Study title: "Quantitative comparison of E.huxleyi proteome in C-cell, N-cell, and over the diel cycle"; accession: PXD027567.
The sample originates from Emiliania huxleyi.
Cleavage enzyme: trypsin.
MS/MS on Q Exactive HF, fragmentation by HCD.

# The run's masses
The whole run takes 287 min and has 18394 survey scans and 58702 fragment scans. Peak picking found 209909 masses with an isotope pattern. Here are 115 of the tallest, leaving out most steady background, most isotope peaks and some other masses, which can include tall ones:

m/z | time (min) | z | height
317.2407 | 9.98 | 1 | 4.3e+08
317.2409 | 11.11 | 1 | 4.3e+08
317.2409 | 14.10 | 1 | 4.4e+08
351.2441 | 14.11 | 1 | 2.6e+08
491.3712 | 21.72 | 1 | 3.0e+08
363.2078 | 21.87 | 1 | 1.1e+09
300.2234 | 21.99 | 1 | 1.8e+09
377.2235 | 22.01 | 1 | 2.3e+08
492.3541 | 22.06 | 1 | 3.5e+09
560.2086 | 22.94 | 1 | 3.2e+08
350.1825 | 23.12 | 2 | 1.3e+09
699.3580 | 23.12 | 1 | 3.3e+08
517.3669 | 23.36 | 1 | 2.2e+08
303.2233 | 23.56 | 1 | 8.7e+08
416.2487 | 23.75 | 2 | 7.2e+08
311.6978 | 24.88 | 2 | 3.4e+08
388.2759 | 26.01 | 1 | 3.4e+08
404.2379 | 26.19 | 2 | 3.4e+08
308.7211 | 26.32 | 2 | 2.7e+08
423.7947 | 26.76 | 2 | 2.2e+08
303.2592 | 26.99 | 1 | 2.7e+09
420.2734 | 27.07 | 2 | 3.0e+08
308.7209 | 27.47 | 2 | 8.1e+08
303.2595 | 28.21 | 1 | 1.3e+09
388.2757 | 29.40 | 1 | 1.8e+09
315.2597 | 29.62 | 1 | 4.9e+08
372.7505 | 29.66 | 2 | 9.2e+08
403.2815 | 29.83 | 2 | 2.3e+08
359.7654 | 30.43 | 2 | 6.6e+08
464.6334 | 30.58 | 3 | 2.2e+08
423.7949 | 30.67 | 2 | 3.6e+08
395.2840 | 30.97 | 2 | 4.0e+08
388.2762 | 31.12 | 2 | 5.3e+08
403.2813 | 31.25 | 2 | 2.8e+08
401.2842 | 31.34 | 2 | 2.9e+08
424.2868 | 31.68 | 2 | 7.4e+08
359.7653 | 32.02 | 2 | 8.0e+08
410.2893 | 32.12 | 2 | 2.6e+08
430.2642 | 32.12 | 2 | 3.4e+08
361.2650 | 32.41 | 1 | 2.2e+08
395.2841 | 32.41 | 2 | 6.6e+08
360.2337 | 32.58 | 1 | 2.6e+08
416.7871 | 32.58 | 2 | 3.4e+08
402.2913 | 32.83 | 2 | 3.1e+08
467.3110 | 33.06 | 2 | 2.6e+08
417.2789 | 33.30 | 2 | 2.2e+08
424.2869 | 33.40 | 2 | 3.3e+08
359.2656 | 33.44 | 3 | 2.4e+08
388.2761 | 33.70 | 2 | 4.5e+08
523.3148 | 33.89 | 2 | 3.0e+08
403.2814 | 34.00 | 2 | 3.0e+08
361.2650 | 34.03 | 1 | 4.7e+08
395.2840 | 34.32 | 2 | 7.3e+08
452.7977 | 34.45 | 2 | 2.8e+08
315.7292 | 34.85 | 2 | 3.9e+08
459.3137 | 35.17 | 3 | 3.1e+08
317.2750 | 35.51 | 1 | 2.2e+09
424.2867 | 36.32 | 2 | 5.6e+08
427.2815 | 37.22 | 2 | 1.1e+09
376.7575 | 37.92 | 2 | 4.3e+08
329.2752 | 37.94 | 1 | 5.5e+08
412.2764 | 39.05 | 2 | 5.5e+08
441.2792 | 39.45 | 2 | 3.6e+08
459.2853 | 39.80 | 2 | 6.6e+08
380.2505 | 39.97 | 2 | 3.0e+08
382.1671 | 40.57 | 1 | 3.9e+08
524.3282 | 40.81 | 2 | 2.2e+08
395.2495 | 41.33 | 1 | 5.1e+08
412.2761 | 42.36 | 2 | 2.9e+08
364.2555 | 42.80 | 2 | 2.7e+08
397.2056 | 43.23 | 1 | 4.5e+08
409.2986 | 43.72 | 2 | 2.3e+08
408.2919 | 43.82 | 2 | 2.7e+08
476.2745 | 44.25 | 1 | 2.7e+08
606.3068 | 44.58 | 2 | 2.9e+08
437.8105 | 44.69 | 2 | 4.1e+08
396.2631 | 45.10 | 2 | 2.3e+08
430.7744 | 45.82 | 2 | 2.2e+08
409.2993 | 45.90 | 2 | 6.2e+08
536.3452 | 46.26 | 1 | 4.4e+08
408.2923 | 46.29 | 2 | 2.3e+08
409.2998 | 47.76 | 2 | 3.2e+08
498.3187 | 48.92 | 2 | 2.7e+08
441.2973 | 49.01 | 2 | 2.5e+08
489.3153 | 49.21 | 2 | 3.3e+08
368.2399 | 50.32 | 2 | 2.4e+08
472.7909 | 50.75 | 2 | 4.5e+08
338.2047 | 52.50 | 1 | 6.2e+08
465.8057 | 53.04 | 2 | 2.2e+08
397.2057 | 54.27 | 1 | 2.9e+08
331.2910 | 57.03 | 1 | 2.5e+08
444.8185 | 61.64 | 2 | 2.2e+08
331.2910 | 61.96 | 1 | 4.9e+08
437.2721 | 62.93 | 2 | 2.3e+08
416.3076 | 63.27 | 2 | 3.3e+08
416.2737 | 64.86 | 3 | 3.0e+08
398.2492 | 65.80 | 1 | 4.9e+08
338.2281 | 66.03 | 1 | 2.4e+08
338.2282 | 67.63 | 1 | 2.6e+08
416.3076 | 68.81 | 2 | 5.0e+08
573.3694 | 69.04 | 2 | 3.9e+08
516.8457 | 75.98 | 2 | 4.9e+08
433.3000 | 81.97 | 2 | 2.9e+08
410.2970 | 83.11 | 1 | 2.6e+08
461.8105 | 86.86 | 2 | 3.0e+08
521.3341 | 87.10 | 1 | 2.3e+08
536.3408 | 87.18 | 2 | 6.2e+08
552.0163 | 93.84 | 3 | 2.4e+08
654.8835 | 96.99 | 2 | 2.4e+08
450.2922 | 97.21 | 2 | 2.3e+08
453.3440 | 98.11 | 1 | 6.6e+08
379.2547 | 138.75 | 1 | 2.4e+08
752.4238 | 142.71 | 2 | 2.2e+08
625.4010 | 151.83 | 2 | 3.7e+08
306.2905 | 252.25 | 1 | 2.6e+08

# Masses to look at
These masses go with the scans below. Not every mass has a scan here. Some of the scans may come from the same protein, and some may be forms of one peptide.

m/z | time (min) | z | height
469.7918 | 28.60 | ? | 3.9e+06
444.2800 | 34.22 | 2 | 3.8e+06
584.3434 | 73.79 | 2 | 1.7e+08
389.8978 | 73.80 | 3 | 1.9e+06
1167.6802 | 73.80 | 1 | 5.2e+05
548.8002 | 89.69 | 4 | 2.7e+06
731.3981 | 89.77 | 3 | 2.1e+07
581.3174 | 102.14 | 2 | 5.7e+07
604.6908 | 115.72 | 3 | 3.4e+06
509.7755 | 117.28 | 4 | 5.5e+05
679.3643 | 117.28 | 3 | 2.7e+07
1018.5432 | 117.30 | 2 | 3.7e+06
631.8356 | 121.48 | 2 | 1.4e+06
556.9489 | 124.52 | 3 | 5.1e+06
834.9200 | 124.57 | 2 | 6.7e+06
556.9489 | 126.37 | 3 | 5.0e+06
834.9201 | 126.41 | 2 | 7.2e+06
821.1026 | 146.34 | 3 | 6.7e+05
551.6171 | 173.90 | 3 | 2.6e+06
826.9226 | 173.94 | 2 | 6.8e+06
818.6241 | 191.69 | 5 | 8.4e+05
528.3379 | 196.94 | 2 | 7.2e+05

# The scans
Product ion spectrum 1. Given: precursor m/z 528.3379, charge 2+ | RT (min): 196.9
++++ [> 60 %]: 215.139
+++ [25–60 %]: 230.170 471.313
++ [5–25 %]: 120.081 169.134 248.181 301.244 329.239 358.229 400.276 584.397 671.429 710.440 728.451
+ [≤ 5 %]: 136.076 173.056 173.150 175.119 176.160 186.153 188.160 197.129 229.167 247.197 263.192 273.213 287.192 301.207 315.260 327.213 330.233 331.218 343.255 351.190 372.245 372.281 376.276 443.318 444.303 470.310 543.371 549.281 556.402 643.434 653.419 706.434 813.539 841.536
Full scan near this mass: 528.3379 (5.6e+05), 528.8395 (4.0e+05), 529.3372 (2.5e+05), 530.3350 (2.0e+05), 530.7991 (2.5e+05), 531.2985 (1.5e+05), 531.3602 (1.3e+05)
Suggested sequence: (tmt)-VAALSGLPV
Probability correct: 99%
Peak assignments:
197.129,y2-H2O+
215.139,y2+
230.170,tag ion
301.244,a1+
329.239,b1+
372.281,a2+
400.276,b2+
443.318,a3+
471.313,b3+
556.402,a4+
584.397,b4+
643.434,a5+
653.419,b5-H2O+
671.429,b5+
710.440,b6-H2O+
728.451,b6+
813.539,a7+
841.536,b7+

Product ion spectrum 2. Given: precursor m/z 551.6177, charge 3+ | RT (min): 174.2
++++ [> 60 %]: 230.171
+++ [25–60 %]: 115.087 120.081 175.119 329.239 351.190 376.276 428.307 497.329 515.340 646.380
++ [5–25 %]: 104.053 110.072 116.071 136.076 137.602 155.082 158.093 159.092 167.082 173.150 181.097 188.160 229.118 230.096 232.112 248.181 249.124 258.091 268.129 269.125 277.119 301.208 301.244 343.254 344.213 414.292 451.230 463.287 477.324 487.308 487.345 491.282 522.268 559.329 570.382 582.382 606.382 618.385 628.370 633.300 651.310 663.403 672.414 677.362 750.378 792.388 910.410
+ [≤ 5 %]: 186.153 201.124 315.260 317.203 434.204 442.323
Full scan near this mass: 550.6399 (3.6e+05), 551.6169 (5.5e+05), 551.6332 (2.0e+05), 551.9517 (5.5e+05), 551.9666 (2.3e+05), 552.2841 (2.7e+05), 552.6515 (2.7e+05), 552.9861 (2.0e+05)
Suggested sequence: (tmt)-VVSMPC(cam)VEAFER
Probability correct: 99%
Peak assignments:
104.053,Imm-M
120.081,Imm-F
158.093,y1-NH3+
175.119,y1+
201.124,internal VE-CO
229.118,internal VE
230.096,internal PC(cam)-CO
230.171,tag ion
249.124,internal FE-CO
258.091,internal PC(cam)
277.119,internal FE
301.244,a1+
329.239,b1+
428.307,b2+
434.204,y3-NH3+
451.230,y3+
487.345,a3+
497.329,b3-H2O+
515.340,b3+
522.268,y4+
618.385,a4+
628.370,b4-H2O+
633.300,y5-H2O+
646.380,b4+
651.310,y5+
750.378,y6+
910.410,y7+

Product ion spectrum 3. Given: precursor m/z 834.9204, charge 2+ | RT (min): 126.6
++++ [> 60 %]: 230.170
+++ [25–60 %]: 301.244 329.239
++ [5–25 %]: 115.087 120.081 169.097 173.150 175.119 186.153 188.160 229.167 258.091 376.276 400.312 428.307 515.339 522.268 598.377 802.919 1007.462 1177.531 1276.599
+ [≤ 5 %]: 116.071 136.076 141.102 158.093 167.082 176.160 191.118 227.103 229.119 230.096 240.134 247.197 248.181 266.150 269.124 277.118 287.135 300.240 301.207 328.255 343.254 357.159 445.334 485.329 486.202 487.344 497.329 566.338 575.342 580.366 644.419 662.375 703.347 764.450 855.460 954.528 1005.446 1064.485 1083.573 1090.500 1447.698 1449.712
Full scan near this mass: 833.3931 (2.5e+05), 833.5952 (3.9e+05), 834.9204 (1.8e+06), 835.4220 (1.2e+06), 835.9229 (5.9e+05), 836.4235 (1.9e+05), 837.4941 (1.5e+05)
Compared with scan 2, this peptide measures about 15.99 Da heavier. Recurring here: scan 2's b1+, b2+, b3+, y1+ and y4+. Shifted by that mass: that scan's b4+ to 662.375.
Suggested sequence: (tmt)-VVSM(ox)PC(cam)VEAFER
Probability correct: 99%
Peak assignments:
120.081,Imm-F
158.093,y1-NH3+
175.119,y1+
229.119,internal VE
230.096,internal PC(cam)-CO
230.170,tag ion
258.091,internal PC(cam)
277.118,internal FE
287.135,y2-NH3+
301.244,a1+
329.239,b1+
357.159,internal PC(cam)V
400.312,a2+
428.307,b2+
486.202,internal PC(cam)VE
487.344,a3+
497.329,b3-H2O+
515.339,b3+
522.268,y4+
598.377,b4-CH4SO+
662.375,b4+
802.919,precursor-CH4SO++
855.460,b6-CH4SO+
954.528,b7-CH4SO+
1007.462,y8+
1083.573,b8-CH4SO+
1090.500,y9-CH4SO+
1177.531,y10-CH4SO+
1276.599,y11-CH4SO+

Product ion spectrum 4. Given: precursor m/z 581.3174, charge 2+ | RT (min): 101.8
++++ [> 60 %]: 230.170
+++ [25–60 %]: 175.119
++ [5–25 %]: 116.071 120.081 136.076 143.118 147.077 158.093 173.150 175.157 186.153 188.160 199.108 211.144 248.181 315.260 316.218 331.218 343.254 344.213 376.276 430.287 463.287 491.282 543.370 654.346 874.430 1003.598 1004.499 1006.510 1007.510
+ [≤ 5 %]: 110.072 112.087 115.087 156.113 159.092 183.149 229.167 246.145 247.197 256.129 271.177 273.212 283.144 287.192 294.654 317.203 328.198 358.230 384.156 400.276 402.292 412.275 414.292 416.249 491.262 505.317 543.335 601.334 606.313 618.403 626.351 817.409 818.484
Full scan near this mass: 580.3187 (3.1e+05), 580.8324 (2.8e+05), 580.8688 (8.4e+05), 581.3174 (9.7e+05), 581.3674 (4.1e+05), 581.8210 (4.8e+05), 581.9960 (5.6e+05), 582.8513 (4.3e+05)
Suggested sequence: (tmt)-NFYYGIR
Probability correct: 99%
Peak assignments:
112.087,Imm-R-NH3
120.081,Imm-F
136.076,Imm-Y
158.093,y1-NH3+
175.119,y1+
230.170,tag ion
271.177,y2-NH3+
316.218,a1+
328.198,y3-NH3+
344.213,b1+
384.156,internal YYG
463.287,a2+
491.262,y4-NH3+
491.282,b2+
626.351,a3+
654.346,b3+
817.409,b4+
874.430,b5+

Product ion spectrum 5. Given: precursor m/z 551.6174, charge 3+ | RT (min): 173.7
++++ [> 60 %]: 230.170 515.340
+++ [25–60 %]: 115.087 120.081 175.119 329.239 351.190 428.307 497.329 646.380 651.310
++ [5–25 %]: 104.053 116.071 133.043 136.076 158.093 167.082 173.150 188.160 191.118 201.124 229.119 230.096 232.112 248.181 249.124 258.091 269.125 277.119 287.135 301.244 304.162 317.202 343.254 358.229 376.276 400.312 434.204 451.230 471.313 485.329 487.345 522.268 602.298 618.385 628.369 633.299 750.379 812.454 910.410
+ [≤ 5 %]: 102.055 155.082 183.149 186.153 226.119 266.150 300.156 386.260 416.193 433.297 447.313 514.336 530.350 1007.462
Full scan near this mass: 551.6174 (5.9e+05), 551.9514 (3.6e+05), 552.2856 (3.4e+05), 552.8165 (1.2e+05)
Same precursor as scan 2. Recurring here: scan 2's b3+, b4+, y1+, y3+, y4+, y5+, y6+ and y7+.
Suggested sequence: (tmt)-VVSMPC(cam)VEAFER
Probability correct: 99%
Peak assignments:
102.055,Imm-E
104.053,Imm-M
120.081,Imm-F
133.043,Imm-C(cam)
158.093,y1-NH3+
175.119,y1+
201.124,internal VE-CO
226.119,y3++
229.119,internal VE
230.096,internal PC(cam)-CO
230.170,tag ion
249.124,internal FE-CO
258.091,internal PC(cam)
277.119,internal FE
287.135,y2-NH3+
300.156,internal VEA
301.244,a1+
304.162,y2+
329.239,b1+
400.312,a2+
428.307,b2+
434.204,y3-NH3+
451.230,y3+
487.345,a3+
497.329,b3-H2O+
515.340,b3+
522.268,y4+
618.385,a4+
628.369,b4-H2O+
633.299,y5-H2O+
646.380,b4+
651.310,y5+
750.379,y6+
910.410,y7+
1007.462,y8+

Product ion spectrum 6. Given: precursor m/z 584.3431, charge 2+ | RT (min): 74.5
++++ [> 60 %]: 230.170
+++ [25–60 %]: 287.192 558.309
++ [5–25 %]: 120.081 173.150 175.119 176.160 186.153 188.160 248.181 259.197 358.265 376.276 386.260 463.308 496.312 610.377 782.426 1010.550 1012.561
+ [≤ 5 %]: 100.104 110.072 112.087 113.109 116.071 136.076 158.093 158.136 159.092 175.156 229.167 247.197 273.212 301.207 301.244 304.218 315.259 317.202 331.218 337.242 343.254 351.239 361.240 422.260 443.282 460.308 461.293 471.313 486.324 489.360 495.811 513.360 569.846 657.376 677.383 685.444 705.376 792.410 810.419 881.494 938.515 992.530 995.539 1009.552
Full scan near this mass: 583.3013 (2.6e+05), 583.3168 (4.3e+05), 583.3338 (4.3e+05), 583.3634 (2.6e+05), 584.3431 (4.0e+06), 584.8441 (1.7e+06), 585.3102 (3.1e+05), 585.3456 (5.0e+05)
Suggested sequence: (tmt)-GVGDFSK(tmt)
Probability correct: 99%
Peak assignments:
120.081,Imm-F
230.170,tag ion
259.197,a1+
287.192,b1+
358.265,a2+
376.276,y1+
386.260,b2+
443.282,b3+
463.308,y2+
558.309,b4+
610.377,y3+
677.383,a5+
705.376,b5+
782.426,y5+
792.410,b6+
881.494,y6+

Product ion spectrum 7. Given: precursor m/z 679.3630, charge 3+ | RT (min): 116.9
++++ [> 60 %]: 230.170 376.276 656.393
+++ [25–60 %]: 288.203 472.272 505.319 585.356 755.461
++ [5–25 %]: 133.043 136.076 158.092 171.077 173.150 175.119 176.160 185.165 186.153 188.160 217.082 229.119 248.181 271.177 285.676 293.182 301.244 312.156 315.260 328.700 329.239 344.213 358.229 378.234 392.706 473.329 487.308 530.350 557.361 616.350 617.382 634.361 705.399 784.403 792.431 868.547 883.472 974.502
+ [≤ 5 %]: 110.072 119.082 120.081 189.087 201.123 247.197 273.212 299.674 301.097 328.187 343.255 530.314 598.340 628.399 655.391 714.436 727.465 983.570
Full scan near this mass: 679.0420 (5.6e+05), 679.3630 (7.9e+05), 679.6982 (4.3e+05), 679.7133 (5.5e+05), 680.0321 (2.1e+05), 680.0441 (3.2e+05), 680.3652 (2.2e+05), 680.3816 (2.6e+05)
Suggested sequence: (tmt)-QNLAVIDTC(cam)SAEEK(tmt)
Probability correct: 99%
Peak assignments:
133.043,Imm-C(cam)
189.087,internal DT-CO
201.123,internal ID-CO
217.082,internal DT
229.119,internal ID
230.170,tag ion
328.187,internal VID
358.229,b1+
376.276,y1+
472.272,b2+
487.308,y2-H2O+
505.319,y2+
557.361,a3+
585.356,b3+
616.350,y3-H2O+
628.399,a4+
634.361,y3+
656.393,b4+
705.399,y4+
727.465,a5+
755.461,b5+
792.431,y5+
868.547,b6+
983.570,b7+

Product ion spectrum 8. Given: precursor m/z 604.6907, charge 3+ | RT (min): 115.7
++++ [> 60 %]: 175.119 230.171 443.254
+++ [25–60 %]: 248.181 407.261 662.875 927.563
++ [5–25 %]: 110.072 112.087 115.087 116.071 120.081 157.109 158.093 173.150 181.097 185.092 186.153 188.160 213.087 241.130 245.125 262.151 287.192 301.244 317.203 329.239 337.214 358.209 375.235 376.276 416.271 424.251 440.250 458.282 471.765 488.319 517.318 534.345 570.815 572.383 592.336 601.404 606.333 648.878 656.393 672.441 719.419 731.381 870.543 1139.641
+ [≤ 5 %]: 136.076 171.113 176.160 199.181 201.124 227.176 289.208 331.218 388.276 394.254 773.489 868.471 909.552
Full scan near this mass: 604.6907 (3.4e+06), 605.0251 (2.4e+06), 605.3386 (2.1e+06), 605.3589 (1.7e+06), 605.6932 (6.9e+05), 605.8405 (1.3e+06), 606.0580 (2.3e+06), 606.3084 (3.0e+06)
Suggested sequence: (tmt)-SVTRPDGPTALILSR
Probability correct: 99%
Peak assignments:
112.087,Imm-R-NH3
157.109,y1-H2O+
158.093,y1-NH3+
175.119,y1+
185.092,internal PD-CO
199.181,internal LI-CO
201.124,internal VT
213.087,internal PD
227.176,internal LI
230.171,tag ion
245.125,y2-NH3+
262.151,y2+
289.208,a1+
317.203,b1+
337.214,b4++
358.209,y3-NH3+
375.235,y3+
388.276,a2+
416.271,b2+
443.254,b6++
471.765,b7++
488.319,y4+
517.318,b3+
570.815,b9++
601.404,y5+
606.333,b10++
656.393,b4-NH3+
662.875,b11++
672.441,y6+
719.419,b12++
773.489,y7+
868.471,b6-NH3+
870.543,y8+
909.552,y9-H2O+
927.563,y9+
1139.641,y11+

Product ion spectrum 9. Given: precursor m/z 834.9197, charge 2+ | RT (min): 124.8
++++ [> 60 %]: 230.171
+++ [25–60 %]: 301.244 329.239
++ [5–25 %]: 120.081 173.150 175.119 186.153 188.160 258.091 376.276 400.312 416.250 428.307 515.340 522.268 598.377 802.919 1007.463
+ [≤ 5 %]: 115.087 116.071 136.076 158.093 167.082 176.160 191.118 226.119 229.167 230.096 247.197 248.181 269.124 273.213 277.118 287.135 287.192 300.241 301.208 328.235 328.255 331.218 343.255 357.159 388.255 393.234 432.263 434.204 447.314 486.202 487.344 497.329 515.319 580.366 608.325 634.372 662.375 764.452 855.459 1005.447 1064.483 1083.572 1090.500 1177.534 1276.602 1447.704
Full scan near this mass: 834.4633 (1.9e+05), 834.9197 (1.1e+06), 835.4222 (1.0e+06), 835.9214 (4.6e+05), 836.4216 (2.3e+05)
Same precursor as scan 3, but 2 min earlier. Shared peaks include scan 3's b1+, b2+, b3+, b4+, y1+, y4+ and y8+.
Suggested sequence: (tmt)-VVSM(ox)PC(cam)VEAFER
Probability correct: 99%
Peak assignments:
120.081,Imm-F
158.093,y1-NH3+
175.119,y1+
230.171,tag ion
287.135,y2-NH3+
301.244,a1+
329.239,b1+
357.159,internal PC(cam)V
400.312,a2+
428.307,b2+
434.204,y3-NH3+
486.202,internal PC(cam)VE
487.344,a3+
497.329,b3-H2O+
515.340,b3+
522.268,y4+
598.377,b4-CH4SO+
662.375,b4+
802.919,precursor-CH4SO++
855.459,b6-CH4SO+
1007.463,y8+
1083.572,b8-CH4SO+
1090.500,y9-CH4SO+
1177.534,y10-CH4SO+
1276.602,y11-CH4SO+

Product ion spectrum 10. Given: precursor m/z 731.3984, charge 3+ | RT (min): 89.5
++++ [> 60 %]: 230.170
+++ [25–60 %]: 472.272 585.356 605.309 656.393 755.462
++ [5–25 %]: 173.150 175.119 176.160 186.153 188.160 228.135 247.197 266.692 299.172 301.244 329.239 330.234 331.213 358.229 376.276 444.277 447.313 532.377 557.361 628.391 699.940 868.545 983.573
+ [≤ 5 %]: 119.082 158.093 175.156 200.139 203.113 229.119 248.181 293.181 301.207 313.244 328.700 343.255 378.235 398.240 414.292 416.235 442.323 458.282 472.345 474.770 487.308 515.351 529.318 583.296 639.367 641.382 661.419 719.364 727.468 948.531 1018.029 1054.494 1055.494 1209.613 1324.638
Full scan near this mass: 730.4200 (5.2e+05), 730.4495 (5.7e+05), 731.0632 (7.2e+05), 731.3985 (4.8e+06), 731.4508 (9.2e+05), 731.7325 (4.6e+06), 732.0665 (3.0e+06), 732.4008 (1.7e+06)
Against scan 7, the neutral mass is about 156.11 Da heavier. Shared peaks include that scan's b1+, b2+, b3+, b4+, b5+, b6+ and b7+. Shifted by that mass: scan 7's y1+ to 532.377 (y2+ here), y2+ to 661.419 (y3+ here), y5+ to 948.531 (y6+ here).
Suggested sequence: (tmt)-QNLAVIDTC(cam)SAEEK(tmt)R
Probability correct: 99%
Peak assignments:
158.093,y1-NH3+
175.119,y1+
200.139,internal NL-CO
228.135,internal NL
229.119,internal ID
230.170,tag ion
266.692,y2++
299.172,internal NLA
330.234,a1+
331.213,y3++
358.229,b1+
398.240,internal NLAV
444.277,a2+
472.272,b2+
474.770,y6++
487.308,internal EK(tmt)
515.351,y2-NH3+
532.377,y2+
557.361,a3+
585.356,b3+
605.309,y8++
639.367,b4-NH3+
656.393,b4+
661.419,y3+
719.364,y10++
727.468,a5+
755.462,b5+
868.545,b6+
948.531,y6+
983.573,b7+
1209.613,y8+
1324.638,y9+

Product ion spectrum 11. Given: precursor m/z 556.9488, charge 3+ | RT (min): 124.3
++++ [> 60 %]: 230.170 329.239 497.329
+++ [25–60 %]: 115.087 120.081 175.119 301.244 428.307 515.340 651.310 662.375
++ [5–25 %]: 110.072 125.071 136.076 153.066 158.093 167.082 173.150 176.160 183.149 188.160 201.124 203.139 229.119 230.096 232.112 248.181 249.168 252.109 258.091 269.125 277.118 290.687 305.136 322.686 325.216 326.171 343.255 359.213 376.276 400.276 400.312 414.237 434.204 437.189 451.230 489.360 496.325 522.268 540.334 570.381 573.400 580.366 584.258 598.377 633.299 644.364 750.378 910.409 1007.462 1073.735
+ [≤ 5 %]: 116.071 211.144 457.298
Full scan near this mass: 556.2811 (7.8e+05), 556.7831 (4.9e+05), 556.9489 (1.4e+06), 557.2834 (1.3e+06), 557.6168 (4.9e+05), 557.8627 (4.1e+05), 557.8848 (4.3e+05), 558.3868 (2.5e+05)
Same neutral mass as scan 9, in a different charge state. Shared peaks include that scan's b1+, b2+, b3+, b4+, y1+, y4+ and y8+.
Suggested sequence: (tmt)-VVSM(ox)PC(cam)VEAFER
Probability correct: 99%
Peak assignments:
120.081,Imm-F
158.093,y1-NH3+
175.119,y1+
201.124,internal VE-CO
229.119,internal VE
230.096,internal PC(cam)-CO
230.170,tag ion
258.091,internal PC(cam)
277.118,internal FE
301.244,a1+
329.239,b1+
400.312,a2+
428.307,b2+
434.204,y3-NH3+
451.230,y3+
497.329,b3-H2O+
515.340,b3+
522.268,y4+
598.377,b4-CH4SO+
633.299,y5-H2O+
644.364,b4-H2O+
651.310,y5+
662.375,b4+
750.378,y6+
910.409,y7+
1007.462,y8+

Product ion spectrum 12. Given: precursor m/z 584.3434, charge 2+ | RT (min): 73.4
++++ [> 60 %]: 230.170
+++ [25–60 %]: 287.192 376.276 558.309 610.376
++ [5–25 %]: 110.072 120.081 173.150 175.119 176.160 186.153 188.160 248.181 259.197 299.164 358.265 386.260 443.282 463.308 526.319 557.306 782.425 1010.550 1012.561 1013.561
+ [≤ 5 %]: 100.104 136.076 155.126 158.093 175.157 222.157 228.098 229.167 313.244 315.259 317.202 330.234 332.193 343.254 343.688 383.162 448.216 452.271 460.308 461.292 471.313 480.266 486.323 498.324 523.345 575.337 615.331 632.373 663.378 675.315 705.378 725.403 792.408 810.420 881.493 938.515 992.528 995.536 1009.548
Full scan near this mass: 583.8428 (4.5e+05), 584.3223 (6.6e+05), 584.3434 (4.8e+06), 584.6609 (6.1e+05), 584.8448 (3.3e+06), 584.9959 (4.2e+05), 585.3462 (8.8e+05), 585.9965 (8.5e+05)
Same precursor as scan 6. The peaks in common include scan 6's b4+, b5+, b6+, y1+, y2+, y3+, y5+ and y6+.
Suggested sequence: (tmt)-GVGDFSK(tmt)
Probability correct: 99%
Peak assignments:
120.081,Imm-F
230.170,tag ion
259.197,a1+
287.192,b1+
358.265,a2+
376.276,y1+
386.260,b2+
443.282,b3+
463.308,y2+
558.309,b4+
575.337,precursor-H2O++
610.376,y3+
705.378,b5+
725.403,y4+
782.425,y5+
792.408,b6+
881.493,y6+

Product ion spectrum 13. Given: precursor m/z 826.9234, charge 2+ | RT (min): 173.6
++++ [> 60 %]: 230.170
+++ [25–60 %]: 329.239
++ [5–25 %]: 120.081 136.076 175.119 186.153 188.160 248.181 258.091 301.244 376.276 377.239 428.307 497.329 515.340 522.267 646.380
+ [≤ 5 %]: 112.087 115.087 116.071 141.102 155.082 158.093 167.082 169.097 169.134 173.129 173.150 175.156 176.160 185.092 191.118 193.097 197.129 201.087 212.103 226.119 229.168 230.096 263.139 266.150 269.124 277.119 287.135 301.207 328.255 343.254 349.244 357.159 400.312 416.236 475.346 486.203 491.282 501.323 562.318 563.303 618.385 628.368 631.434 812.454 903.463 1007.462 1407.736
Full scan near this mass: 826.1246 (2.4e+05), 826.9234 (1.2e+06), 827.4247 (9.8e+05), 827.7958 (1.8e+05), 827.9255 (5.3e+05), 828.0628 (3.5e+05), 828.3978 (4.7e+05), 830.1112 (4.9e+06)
The same neutral mass as scan 2, in a different charge state. The peaks in common include that scan's b1+, b2+, b3+, b4+, y1+ and y4+.
Suggested sequence: (tmt)-VVSMPC(cam)VEAFER
Probability correct: 99%
Peak assignments:
112.087,Imm-R-NH3
120.081,Imm-F
158.093,y1-NH3+
175.119,y1+
230.170,tag ion
287.135,y2-NH3+
301.244,a1+
329.239,b1+
357.159,internal PC(cam)V
400.312,a2+
428.307,b2+
486.203,internal PC(cam)VE
497.329,b3-H2O+
515.340,b3+
522.267,y4+
618.385,a4+
628.368,b4-H2O+
646.380,b4+
903.463,b6+
1007.462,y8+

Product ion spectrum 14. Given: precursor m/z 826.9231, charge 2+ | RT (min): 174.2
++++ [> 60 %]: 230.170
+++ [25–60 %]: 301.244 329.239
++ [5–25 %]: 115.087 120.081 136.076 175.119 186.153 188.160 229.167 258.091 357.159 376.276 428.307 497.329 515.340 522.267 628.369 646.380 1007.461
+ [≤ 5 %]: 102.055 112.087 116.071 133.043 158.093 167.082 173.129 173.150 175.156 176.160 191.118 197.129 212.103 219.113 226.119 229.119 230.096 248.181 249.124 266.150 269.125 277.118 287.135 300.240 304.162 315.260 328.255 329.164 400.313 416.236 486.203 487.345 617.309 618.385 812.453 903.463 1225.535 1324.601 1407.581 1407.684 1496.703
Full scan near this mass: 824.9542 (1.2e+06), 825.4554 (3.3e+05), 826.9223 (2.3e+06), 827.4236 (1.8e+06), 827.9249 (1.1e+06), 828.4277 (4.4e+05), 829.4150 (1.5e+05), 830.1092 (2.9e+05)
The same neutral mass as scan 2, at another charge and at about the same time. The peaks in common include that scan's b1+, b2+, b3+, b4+, y1+ and y4+.
Suggested sequence: (tmt)-VVSMPC(cam)VEAFER
Probability correct: 99%
Peak assignments:
102.055,Imm-E
112.087,Imm-R-NH3
120.081,Imm-F
133.043,Imm-C(cam)
158.093,y1-NH3+
175.119,y1+
191.118,internal AF-CO
219.113,internal AF
229.119,internal VE
230.096,internal PC(cam)-CO
230.170,tag ion
249.124,internal FE-CO
258.091,internal PC(cam)
277.118,internal FE
287.135,y2-NH3+
301.244,a1+
304.162,y2+
329.239,b1+
357.159,internal PC(cam)V
400.313,a2+
428.307,b2+
486.203,internal PC(cam)VE
487.345,a3+
497.329,b3-H2O+
515.340,b3+
522.267,y4+
618.385,a4+
628.369,b4-H2O+
646.380,b4+
903.463,b6+
1007.461,y8+
1225.535,y10+
1324.601,y11+

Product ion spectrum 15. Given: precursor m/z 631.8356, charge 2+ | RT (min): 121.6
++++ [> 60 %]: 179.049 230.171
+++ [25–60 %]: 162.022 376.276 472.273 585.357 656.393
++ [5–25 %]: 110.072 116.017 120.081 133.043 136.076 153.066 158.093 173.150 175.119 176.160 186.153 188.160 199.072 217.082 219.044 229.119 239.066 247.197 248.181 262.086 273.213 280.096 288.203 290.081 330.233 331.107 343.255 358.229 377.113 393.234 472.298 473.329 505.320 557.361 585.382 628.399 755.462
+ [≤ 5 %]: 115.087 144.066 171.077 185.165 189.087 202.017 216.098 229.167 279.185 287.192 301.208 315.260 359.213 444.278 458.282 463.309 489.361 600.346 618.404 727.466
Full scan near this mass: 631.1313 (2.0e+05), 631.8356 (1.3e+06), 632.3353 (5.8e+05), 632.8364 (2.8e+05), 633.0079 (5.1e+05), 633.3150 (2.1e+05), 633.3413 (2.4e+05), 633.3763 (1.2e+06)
Compared with scan 7, this peptide measures about 773.41 Da lighter. The peaks in common include that scan's b1+, b2+, b3+, b4+ and b5+.
Suggested sequence: (tmt)-QNLAVIDTC(cam)
Probability correct: 99%
Peak assignments:
133.043,Imm-C(cam)
179.049,y1+
230.171,tag ion
262.086,y2-H2O+
280.096,y2+
330.233,a1+
358.229,b1+
377.113,y3-H2O+
444.278,a2+
472.273,b2+
557.361,a3+
585.357,b3+
628.399,a4+
656.393,b4+
727.466,a5+
755.462,b5+

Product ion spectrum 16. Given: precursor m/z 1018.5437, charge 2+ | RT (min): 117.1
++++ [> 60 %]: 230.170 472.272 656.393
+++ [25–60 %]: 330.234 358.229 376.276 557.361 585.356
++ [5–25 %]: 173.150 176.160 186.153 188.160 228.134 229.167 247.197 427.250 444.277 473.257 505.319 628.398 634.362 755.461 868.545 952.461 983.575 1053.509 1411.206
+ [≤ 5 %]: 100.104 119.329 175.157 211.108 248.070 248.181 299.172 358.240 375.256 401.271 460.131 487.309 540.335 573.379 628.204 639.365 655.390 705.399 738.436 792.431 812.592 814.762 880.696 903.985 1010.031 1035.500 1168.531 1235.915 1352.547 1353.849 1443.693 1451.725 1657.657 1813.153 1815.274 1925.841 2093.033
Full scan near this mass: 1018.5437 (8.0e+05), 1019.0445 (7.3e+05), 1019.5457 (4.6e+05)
Same neutral mass as scan 7, at another charge and at about the same time. The peaks in common include scan 7's b5+, b6+, b7+, y1+, y2+, y3+, y4+ and y5+.
Suggested sequence: (tmt)-QNLAVIDTC(cam)SAEEK(tmt)
Probability correct: 99%
Peak assignments:
228.134,internal NL
230.170,tag ion
248.070,internal C(cam)S
299.172,internal NLA
330.234,a1+
358.229,b1+
376.276,y1+
444.277,a2+
472.272,b2+
487.309,y2-H2O+
505.319,y2+
557.361,a3+
585.356,b3+
628.398,a4+
634.362,y3+
639.365,b4-NH3+
656.393,b4+
705.399,y4+
738.436,b5-NH3+
755.461,b5+
792.431,y5+
868.545,b6+
952.461,y6+
983.575,b7+
1010.031,precursor-NH3++
1035.500,y7-H2O+
1053.509,y7+
1168.531,y8+
1451.725,y11+

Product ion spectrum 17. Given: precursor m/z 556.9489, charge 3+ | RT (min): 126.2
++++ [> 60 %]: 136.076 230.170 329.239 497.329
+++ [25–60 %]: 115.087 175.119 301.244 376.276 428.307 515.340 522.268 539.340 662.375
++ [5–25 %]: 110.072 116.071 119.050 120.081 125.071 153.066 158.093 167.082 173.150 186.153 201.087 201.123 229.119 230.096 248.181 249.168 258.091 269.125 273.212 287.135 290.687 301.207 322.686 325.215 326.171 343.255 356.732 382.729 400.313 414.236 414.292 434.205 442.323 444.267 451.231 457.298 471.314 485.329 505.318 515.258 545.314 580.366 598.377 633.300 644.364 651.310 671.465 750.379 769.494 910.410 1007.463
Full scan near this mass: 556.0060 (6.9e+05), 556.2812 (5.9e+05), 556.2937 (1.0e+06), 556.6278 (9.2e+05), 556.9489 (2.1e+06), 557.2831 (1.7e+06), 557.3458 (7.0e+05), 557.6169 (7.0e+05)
The same neutral mass as scan 9, in a different charge state. The peaks in common include that scan's b1+, b2+, b3+, b4+, y1+, y4+ and y8+.
Suggested sequence: (tmt)-VVSM(ox)PC(cam)VEAFER
Probability correct: 99%
Peak assignments:
120.081,Imm-F
158.093,y1-NH3+
175.119,y1+
201.087,internal EA
201.123,internal VE-CO
229.119,internal VE
230.096,internal PC(cam)-CO
230.170,tag ion
258.091,internal PC(cam)
287.135,y2-NH3+
301.244,a1+
329.239,b1+
400.313,a2+
428.307,b2+
434.205,y3-NH3+
451.231,y3+
497.329,b3-H2O+
515.340,b3+
522.268,y4+
598.377,b4-CH4SO+
633.300,y5-H2O+
644.364,b4-H2O+
651.310,y5+
662.375,b4+
750.379,y6+
910.410,y7+
1007.463,y8+

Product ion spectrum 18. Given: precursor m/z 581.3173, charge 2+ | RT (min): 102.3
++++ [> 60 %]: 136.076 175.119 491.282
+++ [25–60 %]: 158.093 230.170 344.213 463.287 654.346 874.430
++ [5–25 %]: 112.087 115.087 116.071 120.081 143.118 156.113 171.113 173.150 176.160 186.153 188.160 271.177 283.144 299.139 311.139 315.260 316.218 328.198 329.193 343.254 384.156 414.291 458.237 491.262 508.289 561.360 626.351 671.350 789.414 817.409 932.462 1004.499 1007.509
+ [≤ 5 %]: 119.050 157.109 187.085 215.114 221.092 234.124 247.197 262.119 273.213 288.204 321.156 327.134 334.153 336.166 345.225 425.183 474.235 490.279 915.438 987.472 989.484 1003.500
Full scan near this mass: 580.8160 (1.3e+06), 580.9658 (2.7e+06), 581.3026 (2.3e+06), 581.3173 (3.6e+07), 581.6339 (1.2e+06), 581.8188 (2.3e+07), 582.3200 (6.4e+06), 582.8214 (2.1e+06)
The same precursor as scan 4. Shared peaks include that scan's b1+, b2+, b3+, b4+, b5+ and y1+.
Suggested sequence: (tmt)-NFYYGIR
Probability correct: 99%
Peak assignments:
112.087,Imm-R-NH3
120.081,Imm-F
136.076,Imm-Y
143.118,internal GI-CO
157.109,y1-H2O+
158.093,y1-NH3+
171.113,internal GI
175.119,y1+
221.092,internal YG
230.170,tag ion
271.177,y2-NH3+
283.144,internal FY-CO
288.204,y2+
299.139,internal YY-CO
311.139,internal FY
316.218,a1+
327.134,internal YY
328.198,y3-NH3+
344.213,b1+
345.225,y3+
384.156,internal YYG
463.287,a2+
490.279,y4-H2O+
491.262,y4-NH3+
491.282,b2+
508.289,y4+
626.351,a3+
654.346,b3+
671.350,y5+
789.414,a4+
817.409,b4+
874.430,b5+

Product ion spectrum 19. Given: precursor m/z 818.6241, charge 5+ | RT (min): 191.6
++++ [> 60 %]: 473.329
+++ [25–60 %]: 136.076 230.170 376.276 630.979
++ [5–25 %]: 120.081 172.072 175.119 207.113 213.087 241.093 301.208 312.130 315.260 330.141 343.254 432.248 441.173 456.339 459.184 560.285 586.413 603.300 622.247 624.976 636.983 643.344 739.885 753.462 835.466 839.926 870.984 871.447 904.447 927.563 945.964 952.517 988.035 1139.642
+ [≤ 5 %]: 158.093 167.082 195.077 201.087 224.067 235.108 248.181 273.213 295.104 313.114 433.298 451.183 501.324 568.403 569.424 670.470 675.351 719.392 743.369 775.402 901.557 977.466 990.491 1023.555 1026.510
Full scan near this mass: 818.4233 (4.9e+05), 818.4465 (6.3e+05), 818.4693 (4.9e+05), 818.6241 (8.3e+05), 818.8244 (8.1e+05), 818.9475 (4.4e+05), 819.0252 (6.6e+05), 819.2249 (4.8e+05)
Relative to scan 8, the neutral mass is about 2277.03 Da heavier. Recurring here: that scan's y1+, y9+ and y11+.
Suggested sequence: (tmt)-AMPNLDVM(ox)RPGDAEETAAAYASSVTRPDGPTALILSR
Probability correct: 90%
Peak assignments:
136.076,Imm-Y
158.093,y1-NH3+
175.119,y1+
230.170,tag ion
273.213,a1+
301.208,b1+
432.248,b2+
643.344,b4+
835.466,y16++
870.984,y17++
871.447,b6+
927.563,y9+
952.517,y18++
988.035,y19++
1023.555,y20++
1139.642,y11+

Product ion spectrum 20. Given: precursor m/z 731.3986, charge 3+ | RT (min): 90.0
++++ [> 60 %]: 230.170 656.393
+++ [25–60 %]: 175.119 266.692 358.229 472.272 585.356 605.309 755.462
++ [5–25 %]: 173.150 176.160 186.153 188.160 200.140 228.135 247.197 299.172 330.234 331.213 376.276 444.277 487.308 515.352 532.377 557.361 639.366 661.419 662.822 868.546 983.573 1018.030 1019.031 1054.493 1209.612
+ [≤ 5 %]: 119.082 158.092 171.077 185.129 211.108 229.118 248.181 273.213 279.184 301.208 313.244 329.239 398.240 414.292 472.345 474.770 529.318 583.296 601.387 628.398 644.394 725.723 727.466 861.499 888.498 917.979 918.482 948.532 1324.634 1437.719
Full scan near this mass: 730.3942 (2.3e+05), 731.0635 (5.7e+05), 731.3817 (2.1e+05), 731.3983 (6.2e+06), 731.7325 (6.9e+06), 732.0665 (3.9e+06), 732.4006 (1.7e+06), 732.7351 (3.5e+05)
The same precursor as scan 10. The peaks in common include that scan's y2++, y3+, y3++, y6+, y6++, y8+, y8++ and y9+.
Suggested sequence: (tmt)-QNLAVIDTC(cam)SAEEK(tmt)R
Probability correct: 99%
Peak assignments:
158.092,y1-NH3+
175.119,y1+
185.129,internal LA
200.140,internal NL-CO
228.135,internal NL
229.118,internal ID
230.170,tag ion
266.692,y2++
299.172,internal NLA
330.234,a1+
331.213,y3++
358.229,b1+
398.240,internal NLAV
444.277,a2+
472.272,b2+
474.770,y6++
487.308,internal EK(tmt)
515.352,y2-NH3+
532.377,y2+
557.361,a3+
585.356,b3+
605.309,y8++
628.398,a4+
639.366,b4-NH3+
644.394,y3-NH3+
656.393,b4+
661.419,y3+
662.822,y9++
725.723,precursor-NH3+++
727.466,a5+
755.462,b5+
861.499,y5+
868.546,b6+
917.979,y14++
918.482,y14++ isotope
948.532,y6+
983.573,b7+
1209.612,y8+
1324.634,y9+
1437.719,y10+

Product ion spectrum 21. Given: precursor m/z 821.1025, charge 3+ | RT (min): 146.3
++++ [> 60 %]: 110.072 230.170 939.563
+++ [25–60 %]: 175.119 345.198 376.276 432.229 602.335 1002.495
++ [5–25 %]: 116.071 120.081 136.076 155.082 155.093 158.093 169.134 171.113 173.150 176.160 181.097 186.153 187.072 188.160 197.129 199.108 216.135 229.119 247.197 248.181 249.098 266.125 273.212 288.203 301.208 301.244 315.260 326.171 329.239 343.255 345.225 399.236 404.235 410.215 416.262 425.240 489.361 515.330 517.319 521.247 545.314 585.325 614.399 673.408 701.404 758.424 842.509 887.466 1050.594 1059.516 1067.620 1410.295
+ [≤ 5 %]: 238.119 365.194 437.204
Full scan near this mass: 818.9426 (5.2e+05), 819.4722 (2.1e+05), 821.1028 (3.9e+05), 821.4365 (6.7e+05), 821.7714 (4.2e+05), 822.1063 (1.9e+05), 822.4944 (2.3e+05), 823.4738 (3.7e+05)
Suggested sequence: (tmt)-DSIGVGEDGPTHQPVEVVAGLR
Probability correct: 99%
Peak assignments:
110.072,Imm-H
155.082,internal GP
158.093,y1-NH3+
169.134,internal PV-CO
171.113,internal IG
175.119,y1+
181.097,internal PT-H2O
187.072,internal GE
197.129,internal PV
199.108,internal PT
229.119,internal VE
230.170,tag ion
266.125,internal HQ
288.203,y2+
326.171,internal PVE
345.198,b1+
345.225,y3+
399.236,y4-NH3+
404.235,a2+
416.262,y4+
425.240,internal PVEV
432.229,b2+
515.330,y5+
517.319,a3+
545.314,b3+
602.335,b4+
614.399,y6+
673.408,a5+
701.404,b5+
758.424,b6+
842.509,y8+
887.466,b7+
939.563,y9+
1002.495,b8+
1050.594,y10-NH3+
1059.516,b9+
1067.620,y10+

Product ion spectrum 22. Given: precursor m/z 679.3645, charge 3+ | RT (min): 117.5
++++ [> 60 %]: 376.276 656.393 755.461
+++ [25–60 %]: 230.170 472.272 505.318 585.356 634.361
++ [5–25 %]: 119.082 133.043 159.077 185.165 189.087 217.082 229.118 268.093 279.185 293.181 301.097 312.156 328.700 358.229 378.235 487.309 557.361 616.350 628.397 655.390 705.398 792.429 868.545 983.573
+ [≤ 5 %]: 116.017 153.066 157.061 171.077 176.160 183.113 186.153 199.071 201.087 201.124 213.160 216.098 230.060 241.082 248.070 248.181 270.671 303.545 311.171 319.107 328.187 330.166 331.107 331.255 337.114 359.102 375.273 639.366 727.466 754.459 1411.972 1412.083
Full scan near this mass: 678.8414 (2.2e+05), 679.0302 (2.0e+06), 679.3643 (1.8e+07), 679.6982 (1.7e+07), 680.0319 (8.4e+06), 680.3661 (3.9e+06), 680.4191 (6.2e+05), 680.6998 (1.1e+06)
The same neutral mass as scan 16, at another charge and at about the same time. Shared peaks include that scan's b5+, b6+, b7+, y1+, y2+, y3+, y4+ and y5+.
Suggested sequence: (tmt)-QNLAVIDTC(cam)SAEEK(tmt)
Probability correct: 99%
Peak assignments:
133.043,Imm-C(cam)
159.077,internal SA
185.165,internal VI-CO
189.087,internal DT-CO
199.071,internal DT-H2O
201.087,internal AE
201.124,internal ID-CO
213.160,internal VI
217.082,internal DT
229.118,internal ID
230.060,internal C(cam)S-H2O
230.170,tag ion
248.070,internal C(cam)S
301.097,internal C(cam)SA-H2O
312.156,internal IDT-H2O
319.107,internal C(cam)SA
328.187,internal VID
330.166,internal IDT
358.229,b1+
376.276,y1+
472.272,b2+
487.309,y2-H2O+
505.318,y2+
557.361,a3+
585.356,b3+
616.350,y3-H2O+
628.397,a4+
634.361,y3+
639.366,b4-NH3+
656.393,b4+
705.398,y4+
727.466,a5+
755.461,b5+
792.429,y5+
868.545,b6+
983.573,b7+

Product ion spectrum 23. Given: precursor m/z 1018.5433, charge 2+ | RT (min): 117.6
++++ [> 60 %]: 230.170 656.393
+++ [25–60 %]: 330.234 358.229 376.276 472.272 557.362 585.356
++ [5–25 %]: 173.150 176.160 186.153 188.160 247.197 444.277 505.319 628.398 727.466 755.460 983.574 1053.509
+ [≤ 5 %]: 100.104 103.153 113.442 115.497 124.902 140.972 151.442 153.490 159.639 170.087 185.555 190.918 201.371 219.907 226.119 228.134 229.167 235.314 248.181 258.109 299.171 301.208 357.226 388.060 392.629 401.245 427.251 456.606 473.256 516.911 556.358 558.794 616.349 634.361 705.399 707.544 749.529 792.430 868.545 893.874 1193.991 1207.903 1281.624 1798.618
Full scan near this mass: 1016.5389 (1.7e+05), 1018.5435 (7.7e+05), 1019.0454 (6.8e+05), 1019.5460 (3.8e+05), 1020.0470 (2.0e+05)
Same neutral mass as scan 22, in a different charge state and at about the same time. Recurring here: that scan's b5+, b6+, b7+, y1+, y2+, y3+, y4+ and y5+.
Suggested sequence: (tmt)-QNLAVIDTC(cam)SAEEK(tmt)
Probability correct: 99%
Peak assignments:
228.134,internal NL
230.170,tag ion
299.171,internal NLA
330.234,a1+
358.229,b1+
376.276,y1+
444.277,a2+
472.272,b2+
505.319,y2+
557.362,a3+
585.356,b3+
616.349,y3-H2O+
628.398,a4+
634.361,y3+
656.393,b4+
705.399,y4+
727.466,a5+
755.460,b5+
792.430,y5+
868.545,b6+
983.574,b7+
1053.509,y7+
1281.624,y9+

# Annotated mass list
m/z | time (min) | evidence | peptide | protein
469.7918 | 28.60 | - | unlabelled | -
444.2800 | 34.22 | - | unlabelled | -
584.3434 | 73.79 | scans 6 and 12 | (tmt)-GVGDFSK(tmt) | Transketolase (R1DMT8)
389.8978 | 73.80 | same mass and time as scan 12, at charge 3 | (tmt)-GVGDFSK(tmt) | Transketolase (R1DMT8)
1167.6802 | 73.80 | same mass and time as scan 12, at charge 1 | (tmt)-GVGDFSK(tmt) | Transketolase (R1DMT8)
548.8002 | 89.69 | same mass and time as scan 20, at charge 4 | (tmt)-QNLAVIDTC(cam)SAEEK(tmt)R | Transketolase (R1DMT8)
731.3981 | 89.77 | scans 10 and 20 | (tmt)-QNLAVIDTC(cam)SAEEK(tmt)R | Transketolase (R1DMT8)
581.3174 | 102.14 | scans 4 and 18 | (tmt)-NFYYGIR | Transketolase (R1DMT8)
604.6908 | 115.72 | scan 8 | (tmt)-SVTRPDGPTALILSR | Transketolase (R1DMT8)
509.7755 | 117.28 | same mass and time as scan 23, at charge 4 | (tmt)-QNLAVIDTC(cam)SAEEK(tmt) | Transketolase (R1DMT8)
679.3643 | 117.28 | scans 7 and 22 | (tmt)-QNLAVIDTC(cam)SAEEK(tmt) | Transketolase (R1DMT8)
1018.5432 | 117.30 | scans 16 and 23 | (tmt)-QNLAVIDTC(cam)SAEEK(tmt) | Transketolase (R1DMT8)
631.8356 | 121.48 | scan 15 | (tmt)-QNLAVIDTC(cam) | Transketolase (R1DMT8)
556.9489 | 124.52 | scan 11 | (tmt)-VVSM(ox)PC(cam)VEAFER | Transketolase (R1DMT8)
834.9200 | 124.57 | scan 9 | (tmt)-VVSM(ox)PC(cam)VEAFER | Transketolase (R1DMT8)
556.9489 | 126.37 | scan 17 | (tmt)-VVSM(ox)PC(cam)VEAFER | Transketolase (R1DMT8)
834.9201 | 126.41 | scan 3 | (tmt)-VVSM(ox)PC(cam)VEAFER | Transketolase (R1DMT8)
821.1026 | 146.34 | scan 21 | (tmt)-DSIGVGEDGPTHQPVEVVAGLR | Transketolase (R1DMT8)
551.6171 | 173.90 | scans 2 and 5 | (tmt)-VVSMPC(cam)VEAFER | Transketolase (R1DMT8)
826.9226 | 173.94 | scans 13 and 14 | (tmt)-VVSMPC(cam)VEAFER | Transketolase (R1DMT8)
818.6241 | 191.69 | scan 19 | (tmt)-AMPNLDVM(ox)RPGDAEETAAAYASSVTRPDGPTALILSR | Transketolase (R1DMT8)
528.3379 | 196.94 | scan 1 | (tmt)-VAALSGLPV | Transketolase (R1DMT8)

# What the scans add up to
- Scans 1, 2, 3, 4, 5, 6, 7, 8, 9, 10, 11, 12, 13, 14, 15, 16, 17, 18, 19, 20, 21, 22 and 23: 10 peptides of Transketolase (EMIHUDRAFT_437959, R1DMT8). These scans cover residues 428-434, 441-447, 484-492, 499-572 and 616-627 of its 694 residues.